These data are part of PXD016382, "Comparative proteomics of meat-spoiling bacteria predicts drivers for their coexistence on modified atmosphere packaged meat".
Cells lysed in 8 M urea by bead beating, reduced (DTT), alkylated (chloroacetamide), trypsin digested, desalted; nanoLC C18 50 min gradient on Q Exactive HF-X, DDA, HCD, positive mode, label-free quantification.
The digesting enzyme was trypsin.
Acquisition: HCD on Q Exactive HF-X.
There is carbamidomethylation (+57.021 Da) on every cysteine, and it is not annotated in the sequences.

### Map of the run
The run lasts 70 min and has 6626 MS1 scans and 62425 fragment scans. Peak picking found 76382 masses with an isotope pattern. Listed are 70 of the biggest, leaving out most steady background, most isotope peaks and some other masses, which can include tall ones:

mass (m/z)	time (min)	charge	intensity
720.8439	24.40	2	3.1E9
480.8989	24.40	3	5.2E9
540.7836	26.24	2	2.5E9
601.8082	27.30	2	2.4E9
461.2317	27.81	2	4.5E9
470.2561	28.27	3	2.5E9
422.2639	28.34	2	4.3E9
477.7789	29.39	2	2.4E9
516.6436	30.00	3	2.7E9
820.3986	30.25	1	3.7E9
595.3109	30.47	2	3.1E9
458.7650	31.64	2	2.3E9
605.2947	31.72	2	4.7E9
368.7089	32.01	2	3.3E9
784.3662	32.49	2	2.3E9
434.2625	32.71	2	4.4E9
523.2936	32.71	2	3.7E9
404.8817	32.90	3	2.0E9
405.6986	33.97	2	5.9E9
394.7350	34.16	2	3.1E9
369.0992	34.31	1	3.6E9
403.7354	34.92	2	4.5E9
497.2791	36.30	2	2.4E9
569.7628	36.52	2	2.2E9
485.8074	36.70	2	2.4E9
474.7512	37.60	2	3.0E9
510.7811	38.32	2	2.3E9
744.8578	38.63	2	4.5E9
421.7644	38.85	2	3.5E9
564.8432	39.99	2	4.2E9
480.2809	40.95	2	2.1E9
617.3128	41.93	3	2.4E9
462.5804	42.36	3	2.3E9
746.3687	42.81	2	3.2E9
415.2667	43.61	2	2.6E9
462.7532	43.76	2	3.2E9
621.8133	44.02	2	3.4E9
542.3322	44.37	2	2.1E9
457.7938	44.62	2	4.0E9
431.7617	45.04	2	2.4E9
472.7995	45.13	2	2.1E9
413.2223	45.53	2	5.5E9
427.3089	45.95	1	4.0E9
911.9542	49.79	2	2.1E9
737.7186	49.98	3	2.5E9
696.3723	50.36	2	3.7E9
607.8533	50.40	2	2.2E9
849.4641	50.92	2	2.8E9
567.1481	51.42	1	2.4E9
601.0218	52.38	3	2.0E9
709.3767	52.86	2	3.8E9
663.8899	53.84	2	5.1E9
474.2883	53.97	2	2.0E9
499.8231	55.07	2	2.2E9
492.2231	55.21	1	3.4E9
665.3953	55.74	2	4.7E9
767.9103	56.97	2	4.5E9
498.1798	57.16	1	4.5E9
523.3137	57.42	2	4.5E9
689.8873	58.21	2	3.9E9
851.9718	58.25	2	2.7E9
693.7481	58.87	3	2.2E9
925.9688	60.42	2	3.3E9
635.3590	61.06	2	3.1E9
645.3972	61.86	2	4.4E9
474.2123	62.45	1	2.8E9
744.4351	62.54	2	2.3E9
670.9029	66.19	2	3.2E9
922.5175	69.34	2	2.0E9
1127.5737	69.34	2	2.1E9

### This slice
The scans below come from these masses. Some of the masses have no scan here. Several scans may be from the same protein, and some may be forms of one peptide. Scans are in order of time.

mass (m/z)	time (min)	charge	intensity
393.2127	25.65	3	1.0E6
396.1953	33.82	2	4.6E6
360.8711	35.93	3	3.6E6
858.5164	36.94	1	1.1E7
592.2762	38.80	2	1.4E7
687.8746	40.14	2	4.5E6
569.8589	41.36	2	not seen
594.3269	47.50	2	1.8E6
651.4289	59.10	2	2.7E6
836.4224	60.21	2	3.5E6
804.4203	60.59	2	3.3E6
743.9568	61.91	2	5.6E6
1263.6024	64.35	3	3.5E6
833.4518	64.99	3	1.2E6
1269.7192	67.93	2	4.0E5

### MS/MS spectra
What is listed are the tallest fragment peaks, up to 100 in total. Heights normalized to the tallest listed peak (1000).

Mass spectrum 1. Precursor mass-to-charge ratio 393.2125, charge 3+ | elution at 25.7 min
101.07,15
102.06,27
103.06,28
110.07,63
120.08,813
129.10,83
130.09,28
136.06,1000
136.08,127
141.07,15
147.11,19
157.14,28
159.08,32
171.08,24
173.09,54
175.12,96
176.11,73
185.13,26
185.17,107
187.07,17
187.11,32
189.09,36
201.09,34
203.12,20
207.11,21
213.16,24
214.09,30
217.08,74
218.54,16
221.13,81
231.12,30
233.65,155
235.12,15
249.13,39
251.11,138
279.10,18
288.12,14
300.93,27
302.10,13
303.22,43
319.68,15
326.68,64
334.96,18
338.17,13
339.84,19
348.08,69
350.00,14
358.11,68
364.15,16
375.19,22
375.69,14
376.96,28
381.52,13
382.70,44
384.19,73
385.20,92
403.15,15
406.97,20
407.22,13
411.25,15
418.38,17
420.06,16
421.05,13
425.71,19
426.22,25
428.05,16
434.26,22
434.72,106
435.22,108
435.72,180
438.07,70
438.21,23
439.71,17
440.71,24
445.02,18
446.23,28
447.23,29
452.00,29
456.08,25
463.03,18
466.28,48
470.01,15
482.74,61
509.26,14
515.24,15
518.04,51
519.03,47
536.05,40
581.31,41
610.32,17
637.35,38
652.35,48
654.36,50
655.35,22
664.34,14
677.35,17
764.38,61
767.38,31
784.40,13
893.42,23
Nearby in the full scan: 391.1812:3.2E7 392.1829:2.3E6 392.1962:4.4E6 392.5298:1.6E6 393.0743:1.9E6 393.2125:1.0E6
Annotated peaks:
mz,ion
185.17,a2+
175.12,y1+
764.38,y6+
482.74,y8++
382.70,y6++
303.22,y2+
102.06,imm E
213.16,b2+
438.21,y7-H2O++
893.42,y7+
434.26,y3+
677.35,y5+
What it could be: {"VIAESNEMKR at M+1": "probable"}
From: Sigma 54-interacting transcriptional regulator (RAK27_00905, A0AAW9JXY5)

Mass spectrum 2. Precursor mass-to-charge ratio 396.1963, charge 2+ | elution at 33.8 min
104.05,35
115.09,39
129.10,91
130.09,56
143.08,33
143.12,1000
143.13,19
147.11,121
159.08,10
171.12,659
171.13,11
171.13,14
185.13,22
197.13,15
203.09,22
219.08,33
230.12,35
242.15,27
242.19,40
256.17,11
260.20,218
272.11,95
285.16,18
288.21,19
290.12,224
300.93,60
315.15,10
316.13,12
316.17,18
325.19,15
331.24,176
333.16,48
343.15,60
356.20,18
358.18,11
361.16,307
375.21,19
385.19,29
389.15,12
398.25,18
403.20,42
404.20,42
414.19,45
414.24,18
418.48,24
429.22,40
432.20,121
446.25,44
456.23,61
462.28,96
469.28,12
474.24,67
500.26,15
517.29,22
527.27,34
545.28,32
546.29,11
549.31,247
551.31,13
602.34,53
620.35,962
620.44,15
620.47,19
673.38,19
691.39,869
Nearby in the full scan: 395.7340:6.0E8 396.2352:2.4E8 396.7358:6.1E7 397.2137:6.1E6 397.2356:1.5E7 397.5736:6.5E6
Annotated peaks: none
What it could be: unidentified

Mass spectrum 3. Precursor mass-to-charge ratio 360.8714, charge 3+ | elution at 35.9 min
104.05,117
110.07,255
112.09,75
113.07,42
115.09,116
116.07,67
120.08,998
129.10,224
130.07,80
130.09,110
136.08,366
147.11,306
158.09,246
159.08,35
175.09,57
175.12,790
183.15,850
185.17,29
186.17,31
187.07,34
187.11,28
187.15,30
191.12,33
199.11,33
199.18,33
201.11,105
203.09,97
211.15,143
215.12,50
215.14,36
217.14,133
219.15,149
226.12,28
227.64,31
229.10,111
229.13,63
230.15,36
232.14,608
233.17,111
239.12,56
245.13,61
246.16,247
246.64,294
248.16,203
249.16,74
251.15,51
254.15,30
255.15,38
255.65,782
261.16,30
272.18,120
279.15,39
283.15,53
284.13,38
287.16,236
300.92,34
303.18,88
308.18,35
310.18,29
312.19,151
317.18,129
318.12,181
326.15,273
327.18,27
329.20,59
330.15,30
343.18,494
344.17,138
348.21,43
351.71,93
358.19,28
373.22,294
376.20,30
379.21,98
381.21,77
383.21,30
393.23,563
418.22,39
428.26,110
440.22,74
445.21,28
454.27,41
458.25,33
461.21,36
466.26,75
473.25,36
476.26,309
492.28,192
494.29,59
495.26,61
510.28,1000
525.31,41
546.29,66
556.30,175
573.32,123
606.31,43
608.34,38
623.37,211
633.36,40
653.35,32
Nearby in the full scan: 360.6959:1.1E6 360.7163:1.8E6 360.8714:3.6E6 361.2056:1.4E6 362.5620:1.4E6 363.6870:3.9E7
Annotated peaks:
mz,ion
120.08,imm F
175.12,y1+
393.23,y3+
136.08,imm Y
246.16,y2+
158.09,y1-NH3+
556.30,y4+
428.26,b4+
112.09,imm R-NH3
229.13,y2-NH3+
525.31,b5+
418.22,b7++
284.13,internal DAP
653.35,y5+
376.20,y3-NH3+
254.15,b5-H2O++
327.18,y5++
What it could be: {"LKDAPYFAR": "confident"}
From: RNA polymerase recycling motor HelD (helD, A0AAW9JSN7)

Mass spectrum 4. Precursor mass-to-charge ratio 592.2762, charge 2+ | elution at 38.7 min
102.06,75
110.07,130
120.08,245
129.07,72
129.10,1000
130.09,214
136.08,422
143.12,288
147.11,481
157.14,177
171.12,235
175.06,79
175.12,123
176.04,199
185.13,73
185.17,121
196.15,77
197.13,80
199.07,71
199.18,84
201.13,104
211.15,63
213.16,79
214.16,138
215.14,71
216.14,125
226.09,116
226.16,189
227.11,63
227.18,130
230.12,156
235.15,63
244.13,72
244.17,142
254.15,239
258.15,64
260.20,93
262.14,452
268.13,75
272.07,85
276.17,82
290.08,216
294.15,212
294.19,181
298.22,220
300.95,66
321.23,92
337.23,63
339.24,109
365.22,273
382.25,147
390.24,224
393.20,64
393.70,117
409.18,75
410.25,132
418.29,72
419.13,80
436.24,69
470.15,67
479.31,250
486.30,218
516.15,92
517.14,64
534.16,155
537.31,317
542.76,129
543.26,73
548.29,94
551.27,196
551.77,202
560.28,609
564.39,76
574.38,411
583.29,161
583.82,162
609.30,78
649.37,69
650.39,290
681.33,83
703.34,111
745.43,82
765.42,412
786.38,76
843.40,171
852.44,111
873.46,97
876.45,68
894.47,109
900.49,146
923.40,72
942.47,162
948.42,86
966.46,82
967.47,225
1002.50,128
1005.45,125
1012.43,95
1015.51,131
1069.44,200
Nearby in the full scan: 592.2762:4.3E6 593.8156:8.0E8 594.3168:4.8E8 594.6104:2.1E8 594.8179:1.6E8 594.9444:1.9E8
Annotated peaks:
mz,ion
129.10,y1-H2O+
147.11,y1+
136.08,imm Y
765.42,y7+
290.08,b2+
130.09,y1-NH3+
894.47,y8+
260.20,y2+
272.07,b2-H2O+
419.13,b3+
102.06,a1+
876.45,y8-H2O+
What it could be: {"ECEEAYAALK": "possible"}
From: RNA polymerase recycling motor HelD (helD, A0AAW9JSN7), if the peptide is right
Likely also present: QIVGPEYSYK/2 at m/z 592.31, with y4+ 560.28, y6+ 786.38, y7+ 843.40, y8+ 942.47

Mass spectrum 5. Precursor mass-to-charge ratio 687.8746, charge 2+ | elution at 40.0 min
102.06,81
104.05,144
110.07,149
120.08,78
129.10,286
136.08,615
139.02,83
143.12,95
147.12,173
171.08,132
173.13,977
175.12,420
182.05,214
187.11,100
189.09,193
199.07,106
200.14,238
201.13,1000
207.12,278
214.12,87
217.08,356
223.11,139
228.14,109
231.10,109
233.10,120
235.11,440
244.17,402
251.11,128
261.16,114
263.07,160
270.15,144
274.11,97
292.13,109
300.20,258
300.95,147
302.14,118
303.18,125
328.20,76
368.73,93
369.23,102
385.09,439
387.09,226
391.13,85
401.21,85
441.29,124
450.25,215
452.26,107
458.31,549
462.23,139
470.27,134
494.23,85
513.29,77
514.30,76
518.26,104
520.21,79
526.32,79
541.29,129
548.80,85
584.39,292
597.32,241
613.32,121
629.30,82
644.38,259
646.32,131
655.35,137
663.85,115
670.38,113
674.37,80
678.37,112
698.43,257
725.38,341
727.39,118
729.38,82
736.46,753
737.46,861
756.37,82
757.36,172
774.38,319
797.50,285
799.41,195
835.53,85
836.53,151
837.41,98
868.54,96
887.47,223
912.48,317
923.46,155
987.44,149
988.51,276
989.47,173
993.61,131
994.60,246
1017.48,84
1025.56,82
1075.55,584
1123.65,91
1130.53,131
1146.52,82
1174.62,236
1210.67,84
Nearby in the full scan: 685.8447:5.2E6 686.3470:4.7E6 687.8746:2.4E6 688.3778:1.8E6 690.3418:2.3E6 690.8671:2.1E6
Annotated peaks:
mz,ion
201.13,b2+
173.13,a2+
1075.55,y9+
774.38,y6+
129.10,y1-H2O+
988.51,y8+
300.20,b3+
1174.62,y10+
887.47,y7+
147.12,y1+
757.36,y6-NH3+
470.27,b5-H2O+
646.32,y5+
261.16,y2+
518.26,y4+
629.30,y5-NH3+
756.37,y6-H2O+
102.06,imm E
What it could be: {"SIVSTIQQEQNK": "confident"}
From: RNA polymerase recycling motor HelD (helD, A0AAW9JSN7)

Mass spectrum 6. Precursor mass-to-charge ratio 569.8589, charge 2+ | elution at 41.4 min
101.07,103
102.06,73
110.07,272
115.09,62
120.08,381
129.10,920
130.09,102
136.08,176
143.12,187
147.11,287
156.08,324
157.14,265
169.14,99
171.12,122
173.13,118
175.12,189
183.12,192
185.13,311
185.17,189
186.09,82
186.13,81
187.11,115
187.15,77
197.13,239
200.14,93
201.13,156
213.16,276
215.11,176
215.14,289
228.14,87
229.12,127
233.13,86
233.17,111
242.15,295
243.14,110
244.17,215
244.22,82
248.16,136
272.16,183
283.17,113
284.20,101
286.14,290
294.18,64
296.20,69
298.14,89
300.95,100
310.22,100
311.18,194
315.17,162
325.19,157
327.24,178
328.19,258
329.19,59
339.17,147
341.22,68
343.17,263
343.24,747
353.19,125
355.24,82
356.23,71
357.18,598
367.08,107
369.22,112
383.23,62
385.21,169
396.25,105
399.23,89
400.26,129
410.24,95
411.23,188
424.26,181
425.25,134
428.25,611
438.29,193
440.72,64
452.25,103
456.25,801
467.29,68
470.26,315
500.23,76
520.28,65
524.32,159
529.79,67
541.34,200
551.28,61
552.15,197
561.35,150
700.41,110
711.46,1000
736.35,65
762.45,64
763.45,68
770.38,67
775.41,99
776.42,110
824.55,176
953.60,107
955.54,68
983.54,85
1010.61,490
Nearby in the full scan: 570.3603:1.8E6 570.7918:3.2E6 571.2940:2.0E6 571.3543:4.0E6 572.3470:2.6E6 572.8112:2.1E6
Annotated peaks:
mz,ion
711.46,y6+
428.25,b4+
1010.61,y9+
175.12,y1+
411.23,b4-NH3+
424.26,b8-H2O++
824.55,y7+
315.17,b3+
561.35,p-NH3++
400.26,a4+
953.60,y8+
101.07,imm Q
410.24,b4-H2O+
298.14,b3-NH3+
186.13,b2+
102.06,imm E
356.23,y6++
What it could be: {"KGELPQIVVR": "likely"}
From: RNA polymerase recycling motor HelD (helD, A0AAW9JSN7), if the peptide is right

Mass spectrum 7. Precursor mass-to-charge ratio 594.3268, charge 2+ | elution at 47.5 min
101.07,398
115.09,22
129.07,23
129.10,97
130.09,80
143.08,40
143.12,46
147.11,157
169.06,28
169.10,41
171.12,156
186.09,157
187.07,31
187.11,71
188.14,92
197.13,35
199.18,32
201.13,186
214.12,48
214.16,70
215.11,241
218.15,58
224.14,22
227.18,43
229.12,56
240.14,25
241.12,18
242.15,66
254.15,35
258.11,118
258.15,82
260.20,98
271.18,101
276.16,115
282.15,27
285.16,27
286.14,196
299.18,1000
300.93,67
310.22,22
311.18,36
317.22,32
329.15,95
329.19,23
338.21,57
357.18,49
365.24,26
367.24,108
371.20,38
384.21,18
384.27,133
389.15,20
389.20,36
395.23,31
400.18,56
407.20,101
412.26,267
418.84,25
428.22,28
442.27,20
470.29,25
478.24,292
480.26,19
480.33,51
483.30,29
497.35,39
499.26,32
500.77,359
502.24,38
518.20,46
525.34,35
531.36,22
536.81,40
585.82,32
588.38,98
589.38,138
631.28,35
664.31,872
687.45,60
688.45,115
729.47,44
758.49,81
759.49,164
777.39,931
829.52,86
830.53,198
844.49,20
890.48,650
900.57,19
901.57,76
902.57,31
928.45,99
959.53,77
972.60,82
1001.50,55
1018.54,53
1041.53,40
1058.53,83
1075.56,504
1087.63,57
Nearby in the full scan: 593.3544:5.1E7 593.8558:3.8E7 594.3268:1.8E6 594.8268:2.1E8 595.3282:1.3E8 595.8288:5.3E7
Annotated peaks: none
What it could be: unidentified

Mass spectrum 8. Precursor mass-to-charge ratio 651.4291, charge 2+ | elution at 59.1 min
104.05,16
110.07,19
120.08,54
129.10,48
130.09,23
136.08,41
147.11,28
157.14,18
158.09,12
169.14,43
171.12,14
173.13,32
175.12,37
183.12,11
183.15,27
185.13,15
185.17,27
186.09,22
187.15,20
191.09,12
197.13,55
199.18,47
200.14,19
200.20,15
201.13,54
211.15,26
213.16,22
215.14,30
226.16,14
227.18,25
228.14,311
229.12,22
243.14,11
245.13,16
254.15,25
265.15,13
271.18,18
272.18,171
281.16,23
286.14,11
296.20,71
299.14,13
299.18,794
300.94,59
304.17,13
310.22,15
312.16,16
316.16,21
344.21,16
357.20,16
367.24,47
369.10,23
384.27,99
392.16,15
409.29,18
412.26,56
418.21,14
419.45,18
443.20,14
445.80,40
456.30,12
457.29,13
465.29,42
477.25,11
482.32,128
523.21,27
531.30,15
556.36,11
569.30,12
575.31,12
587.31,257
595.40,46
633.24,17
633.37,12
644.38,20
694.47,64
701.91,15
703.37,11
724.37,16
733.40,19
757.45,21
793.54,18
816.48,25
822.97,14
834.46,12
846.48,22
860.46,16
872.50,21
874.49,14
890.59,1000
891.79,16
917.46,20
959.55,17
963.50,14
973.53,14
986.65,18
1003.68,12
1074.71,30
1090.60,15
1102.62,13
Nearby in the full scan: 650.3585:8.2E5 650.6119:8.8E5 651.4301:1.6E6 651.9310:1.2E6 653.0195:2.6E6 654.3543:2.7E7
Annotated peaks:
mz,ion
890.59,y8+
299.18,b3+
228.14,b2+
482.32,y4+
384.27,a4+
296.20,internal PVV
694.47,y6+
412.26,b4+
197.13,internal PV
595.40,y5+
169.14,internal PV-CO
465.29,y4-NH3+
445.80,y8++
175.12,y1+
183.15,internal IP-CO
185.17,internal VI-CO
211.15,internal IP
281.16,b3-H2O+
213.16,internal VI
186.09,internal NA
200.14,a2+
271.18,a3+
157.14,internal AI-CO
986.65,y9-NH3+
793.54,y7+
409.29,internal IPVV
310.22,internal IPV
185.13,internal AI
1003.68,y9+
158.09,y1-NH3+
What it could be: {"INAIPVVIPPLR": "confident"}
From: Sigma 54-interacting transcriptional regulator (RAK27_00905, A0AAW9JXY5)

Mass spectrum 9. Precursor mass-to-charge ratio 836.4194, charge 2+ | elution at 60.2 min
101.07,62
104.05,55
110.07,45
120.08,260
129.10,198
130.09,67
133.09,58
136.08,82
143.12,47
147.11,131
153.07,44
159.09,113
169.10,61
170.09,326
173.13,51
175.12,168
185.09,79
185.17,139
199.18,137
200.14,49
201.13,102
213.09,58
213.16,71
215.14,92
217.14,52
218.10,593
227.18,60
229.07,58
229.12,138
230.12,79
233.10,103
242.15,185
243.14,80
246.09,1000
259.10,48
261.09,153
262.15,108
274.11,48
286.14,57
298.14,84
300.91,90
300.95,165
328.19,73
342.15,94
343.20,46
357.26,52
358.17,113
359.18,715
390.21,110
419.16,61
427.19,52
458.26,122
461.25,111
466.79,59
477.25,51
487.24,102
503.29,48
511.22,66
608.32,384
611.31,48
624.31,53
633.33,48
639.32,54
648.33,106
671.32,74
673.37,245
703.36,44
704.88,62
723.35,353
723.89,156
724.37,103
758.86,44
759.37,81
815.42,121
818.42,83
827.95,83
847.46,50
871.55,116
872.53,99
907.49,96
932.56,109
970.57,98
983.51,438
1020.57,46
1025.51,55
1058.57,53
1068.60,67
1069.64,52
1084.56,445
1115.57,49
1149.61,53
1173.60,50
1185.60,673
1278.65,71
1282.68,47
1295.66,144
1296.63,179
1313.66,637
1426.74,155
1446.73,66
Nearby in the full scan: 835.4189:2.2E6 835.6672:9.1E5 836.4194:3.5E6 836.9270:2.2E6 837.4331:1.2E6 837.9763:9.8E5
Annotated peaks:
mz,ion
246.09,b2+
359.18,b3+
1185.60,y10+
1313.66,y11+
218.10,a2+
1084.56,y9+
983.51,y8+
608.32,y5+
723.35,y6+
120.08,imm F
242.15,internal IQ
1296.63,y11-NH3+
175.12,y1+
1426.74,y12+
1295.66,y11-H2O+
229.12,internal LD
461.25,y4+
390.21,y3+
262.15,y2+
648.33,y11-H2O++
201.13,internal LD-CO
487.24,b4+
342.15,b3-NH3+
818.42,y7-H2O+
230.12,internal QT
671.32,b6-H2O+
704.88,y12-H2O++
101.07,imm Q
229.07,b2-NH3+
104.05,imm M
343.20,internal IQT
What it could be: {"NMIQTTFLDFAQSR": "confident"}
From: RNA polymerase recycling motor HelD (helD, A0AAW9JSN7)

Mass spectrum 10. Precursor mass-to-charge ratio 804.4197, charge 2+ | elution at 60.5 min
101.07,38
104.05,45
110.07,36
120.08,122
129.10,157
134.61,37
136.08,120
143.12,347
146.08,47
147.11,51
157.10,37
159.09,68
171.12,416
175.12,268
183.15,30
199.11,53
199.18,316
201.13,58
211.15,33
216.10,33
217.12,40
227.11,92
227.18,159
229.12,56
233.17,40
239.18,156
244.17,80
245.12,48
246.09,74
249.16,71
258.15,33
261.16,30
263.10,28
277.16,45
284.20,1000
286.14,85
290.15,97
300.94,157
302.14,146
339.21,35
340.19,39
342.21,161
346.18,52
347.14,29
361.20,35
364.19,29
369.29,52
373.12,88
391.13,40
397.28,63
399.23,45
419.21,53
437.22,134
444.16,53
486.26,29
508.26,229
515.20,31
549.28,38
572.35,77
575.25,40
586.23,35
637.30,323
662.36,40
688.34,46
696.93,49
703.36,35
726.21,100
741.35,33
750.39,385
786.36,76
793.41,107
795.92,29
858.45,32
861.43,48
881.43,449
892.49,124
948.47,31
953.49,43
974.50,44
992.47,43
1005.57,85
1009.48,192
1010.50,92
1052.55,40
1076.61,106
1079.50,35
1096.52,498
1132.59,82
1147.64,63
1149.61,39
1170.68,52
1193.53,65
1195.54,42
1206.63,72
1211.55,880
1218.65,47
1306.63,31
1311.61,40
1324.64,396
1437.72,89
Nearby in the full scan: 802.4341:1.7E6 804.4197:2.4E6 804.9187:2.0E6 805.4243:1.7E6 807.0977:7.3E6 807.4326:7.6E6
Annotated peaks:
mz,ion
284.20,b3+
1211.55,y10+
1096.52,y9+
881.43,y7+
171.12,b2+
1324.64,y11+
750.39,y6+
143.12,a2+
637.30,y5+
199.18,internal IL-CO
175.12,y1+
508.26,y4+
1009.48,y8+
342.21,internal LLD
227.18,internal IL
437.22,y3+
120.08,imm F
290.15,y2+
1437.72,y12+
1193.53,y10-H2O+
397.28,b4+
201.13,internal LD-CO
229.12,internal LD
419.21,y3-H2O+
369.29,a4+
104.05,imm M
992.47,y8-NH3+
101.07,imm Q
1079.50,y9-NH3+
216.10,internal SQ
858.45,b8+
1306.63,y11-H2O+
347.14,internal SQM
What it could be: {"GILLDSQMIEAFDR": "confident"}
From: RNA polymerase recycling motor HelD (helD, A0AAW9JSN7)

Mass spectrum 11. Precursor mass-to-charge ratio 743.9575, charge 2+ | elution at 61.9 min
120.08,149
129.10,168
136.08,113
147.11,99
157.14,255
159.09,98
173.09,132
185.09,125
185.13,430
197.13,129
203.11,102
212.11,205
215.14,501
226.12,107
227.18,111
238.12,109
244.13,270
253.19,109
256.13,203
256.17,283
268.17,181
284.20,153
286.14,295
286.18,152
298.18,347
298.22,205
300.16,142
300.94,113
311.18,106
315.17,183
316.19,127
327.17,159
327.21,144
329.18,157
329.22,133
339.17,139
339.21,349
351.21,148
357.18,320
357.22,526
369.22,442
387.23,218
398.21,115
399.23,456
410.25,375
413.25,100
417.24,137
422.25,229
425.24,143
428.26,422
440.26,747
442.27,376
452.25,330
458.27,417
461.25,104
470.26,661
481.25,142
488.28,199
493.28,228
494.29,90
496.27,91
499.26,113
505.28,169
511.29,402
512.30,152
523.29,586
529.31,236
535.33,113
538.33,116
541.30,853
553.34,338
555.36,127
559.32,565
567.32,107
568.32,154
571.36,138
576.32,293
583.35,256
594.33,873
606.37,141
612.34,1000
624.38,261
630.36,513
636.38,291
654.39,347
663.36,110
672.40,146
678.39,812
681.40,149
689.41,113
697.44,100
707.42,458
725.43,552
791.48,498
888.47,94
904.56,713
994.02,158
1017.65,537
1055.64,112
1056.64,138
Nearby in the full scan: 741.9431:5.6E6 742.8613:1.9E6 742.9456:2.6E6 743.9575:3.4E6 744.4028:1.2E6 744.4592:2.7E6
Annotated peaks:
mz,ion
678.39,y6+
904.56,y8+
470.26,b5+
1017.65,y9+
791.48,y7+
399.23,internal DGLI
185.13,b2+
442.27,a5+
298.18,internal LPS
357.18,b4+
286.14,internal DGL
583.35,b6+
157.14,a2+
129.10,y1-H2O+
329.18,a4+
284.20,internal GLI
300.16,b3+
339.17,b4-H2O+
555.36,a6+
136.08,imm Y
461.25,internal LPSY
147.11,y1+
What it could be: {"LADGLIILPSYLAK": "confident"}
From: RNA polymerase recycling motor HelD (helD, A0AAW9JSN7)

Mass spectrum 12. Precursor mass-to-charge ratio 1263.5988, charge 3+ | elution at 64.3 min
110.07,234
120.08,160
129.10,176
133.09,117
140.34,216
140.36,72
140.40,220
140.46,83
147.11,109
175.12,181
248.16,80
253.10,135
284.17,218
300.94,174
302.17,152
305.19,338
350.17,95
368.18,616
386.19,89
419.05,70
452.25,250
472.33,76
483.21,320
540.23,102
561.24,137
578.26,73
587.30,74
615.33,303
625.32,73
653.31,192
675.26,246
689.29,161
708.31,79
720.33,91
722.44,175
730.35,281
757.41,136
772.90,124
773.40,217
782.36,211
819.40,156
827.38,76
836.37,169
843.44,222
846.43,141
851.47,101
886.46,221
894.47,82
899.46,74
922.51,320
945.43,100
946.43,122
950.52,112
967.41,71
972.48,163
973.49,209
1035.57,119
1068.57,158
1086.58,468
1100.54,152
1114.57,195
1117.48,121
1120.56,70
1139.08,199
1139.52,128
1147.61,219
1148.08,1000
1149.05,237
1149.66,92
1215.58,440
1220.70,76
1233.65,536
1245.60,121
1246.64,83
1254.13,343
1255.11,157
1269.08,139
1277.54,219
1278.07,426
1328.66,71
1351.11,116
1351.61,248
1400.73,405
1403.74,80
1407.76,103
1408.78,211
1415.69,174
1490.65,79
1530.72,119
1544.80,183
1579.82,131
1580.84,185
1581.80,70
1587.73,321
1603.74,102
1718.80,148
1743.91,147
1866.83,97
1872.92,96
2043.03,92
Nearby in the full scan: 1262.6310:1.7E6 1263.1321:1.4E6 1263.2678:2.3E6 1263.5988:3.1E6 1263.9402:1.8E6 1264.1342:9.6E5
Annotated peaks:
mz,ion
1233.65,b11+
1086.58,b10+
1215.58,y10+
1278.07,y22++
305.19,y3+
1587.73,y14+
615.33,y5+
730.35,y6+
452.25,y4+
1351.61,y23++
843.44,y7+
886.46,b8+
973.49,b9+
129.10,y1-H2O+
1415.69,y12+
972.48,y8+
120.08,imm F
1068.57,b10-H2O+
1100.54,y9+
1718.80,y15+
1269.08,y22-H2O++
561.24,internal PDYGQ
757.41,b7+
1530.72,y13+
147.11,y1+
248.16,y2+
587.30,b5+
1328.66,y11+
What it could be: {"IKDTEGLESIFPDYGQQ(+0.98)FMGDSIDQELDYFGTK at M+1": "possible", "IKDTEGLESIFPDYGQ(+0.98)QFMGDSIDQELDYFGTK at M+1": "possible", "IKDTEGLESIFPDYGQQFMGDSIDQELDYFGTK at M+2": "unlikely"}
A deamidated peptide is hard to tell from a heavier isotope of the unmodified one.
From: ABC transporter permease (RAK27_06595, A0AAW9K4M8)

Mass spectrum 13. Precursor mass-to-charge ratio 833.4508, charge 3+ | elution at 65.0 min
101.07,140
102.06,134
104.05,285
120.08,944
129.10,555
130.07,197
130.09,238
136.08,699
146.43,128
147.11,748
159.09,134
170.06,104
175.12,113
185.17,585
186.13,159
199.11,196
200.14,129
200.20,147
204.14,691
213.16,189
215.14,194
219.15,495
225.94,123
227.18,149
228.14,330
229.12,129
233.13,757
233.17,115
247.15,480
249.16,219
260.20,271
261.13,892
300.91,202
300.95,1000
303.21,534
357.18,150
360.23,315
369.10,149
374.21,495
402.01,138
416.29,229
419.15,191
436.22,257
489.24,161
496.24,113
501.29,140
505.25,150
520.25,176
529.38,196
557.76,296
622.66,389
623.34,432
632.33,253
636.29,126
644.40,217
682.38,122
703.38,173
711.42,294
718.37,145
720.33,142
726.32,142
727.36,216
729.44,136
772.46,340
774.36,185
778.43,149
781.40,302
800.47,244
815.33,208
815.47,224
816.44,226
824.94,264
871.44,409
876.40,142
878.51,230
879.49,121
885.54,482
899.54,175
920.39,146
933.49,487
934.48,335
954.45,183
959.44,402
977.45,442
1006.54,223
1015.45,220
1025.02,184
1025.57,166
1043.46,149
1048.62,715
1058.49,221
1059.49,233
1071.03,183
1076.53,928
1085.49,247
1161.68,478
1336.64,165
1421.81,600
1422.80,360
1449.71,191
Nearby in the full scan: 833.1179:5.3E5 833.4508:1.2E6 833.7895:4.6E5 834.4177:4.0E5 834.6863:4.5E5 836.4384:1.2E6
Annotated peaks:
mz,ion
1076.53,b9+
147.11,y1+
1048.62,y9+
136.08,imm Y
204.14,y2+
1421.81,y12+
129.10,y1-H2O+
303.21,y3+
374.21,internal PYL
933.49,y16++
885.54,y8+
1161.68,y10+
977.45,b8+
959.44,b8-H2O+
772.46,y7+
711.42,y12++
104.05,imm M
632.33,b5+
130.09,y1-NH3+
1059.49,b9-NH3+
416.29,y4+
1058.49,b9-H2O+
644.40,y6+
529.38,y5+
1449.71,b12+
1336.64,b11+
489.24,b8++
186.13,y2-H2O+
357.18,internal LQD
876.40,b7+
101.07,imm Q
501.29,b4+
102.06,imm E
What it could be: {"KQIMMEDTVPYLYLQDLIVGK at M+1": "confident"}
From: RNA polymerase recycling motor HelD (helD, A0AAW9JSN7)

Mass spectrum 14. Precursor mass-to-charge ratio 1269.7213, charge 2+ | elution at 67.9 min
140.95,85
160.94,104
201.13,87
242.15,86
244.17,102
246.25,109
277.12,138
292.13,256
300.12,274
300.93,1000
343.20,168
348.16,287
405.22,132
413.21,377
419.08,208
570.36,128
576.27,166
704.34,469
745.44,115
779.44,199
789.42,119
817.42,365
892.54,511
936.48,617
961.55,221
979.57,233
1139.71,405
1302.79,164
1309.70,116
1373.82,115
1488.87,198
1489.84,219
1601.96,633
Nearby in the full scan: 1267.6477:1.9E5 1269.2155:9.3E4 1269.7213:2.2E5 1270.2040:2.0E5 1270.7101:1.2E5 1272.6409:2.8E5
Annotated peaks:
mz,ion
1601.96,b16+
936.48,y8+
892.54,b9+
704.34,internal PSDLYQ
413.21,internal DIPS
300.12,internal PSD
979.57,b10+
961.55,b10-H2O+
779.44,b8+
1488.87,b15+
343.20,y3-H2O+
576.27,internal PSDLY
1302.79,b13+
405.22,internal LYQ
1373.82,b14+
242.15,internal GAI
What it could be: {"LIVTSHGAISPLLADIPSDLYQLT at M+1": "probable"}
From: RNA polymerase recycling motor HelD (helD, A0AAW9JSN7)

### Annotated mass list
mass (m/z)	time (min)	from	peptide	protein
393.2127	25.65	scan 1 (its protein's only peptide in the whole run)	VIAESNEMKR at M+1	Sigma 54-interacting transcriptional regulator (A0AAW9JXY5) (rests on one peptide)
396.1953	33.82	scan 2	unknown	-
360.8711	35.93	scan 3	LKDAPYFAR	helD
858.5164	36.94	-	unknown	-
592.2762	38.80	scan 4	ECEEAYAALK (only a guess)	helD, if the peptide is right
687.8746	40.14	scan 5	SIVSTIQQEQNK	helD
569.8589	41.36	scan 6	KGELPQIVVR (uncertain)	helD, if the peptide is right
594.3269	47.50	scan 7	unknown	-
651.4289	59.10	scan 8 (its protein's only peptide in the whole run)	INAIPVVIPPLR	Sigma 54-interacting transcriptional regulator (A0AAW9JXY5) (rests on one peptide)
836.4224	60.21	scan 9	NMIQTTFLDFAQSR	helD
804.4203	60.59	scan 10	GILLDSQMIEAFDR	helD
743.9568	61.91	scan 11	LADGLIILPSYLAK	helD
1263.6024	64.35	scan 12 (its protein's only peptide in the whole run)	IKDTEGLESIFPDYGQQ(+0.98)FMGDSIDQELDYFGTK at M+1 (uncertain)	ABC transporter permease (A0AAW9K4M8) (rests on one peptide)
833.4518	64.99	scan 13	KQIMMEDTVPYLYLQDLIVGK at M+1	helD
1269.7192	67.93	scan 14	LIVTSHGAISPLLADIPSDLYQLT at M+1	helD

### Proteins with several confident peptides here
- Scans 1 and 8: 2 peptides of Sigma 54-interacting transcriptional regulator (RAK27_00905, A0AAW9JXY5). These scans cover residues 139-148 and 300-311 of its 453 residues.
- Scans 3, 5, 9, 10, 11, 13 and 14: 7 peptides of RNA polymerase recycling motor HelD (helD, A0AAW9JSN7). These scans cover residues 95-103, 206-217, 285-298, 502-522, 610-623, 690-703 and 740-763 of its 763 residues. Scans 4 and 6 may belong here too.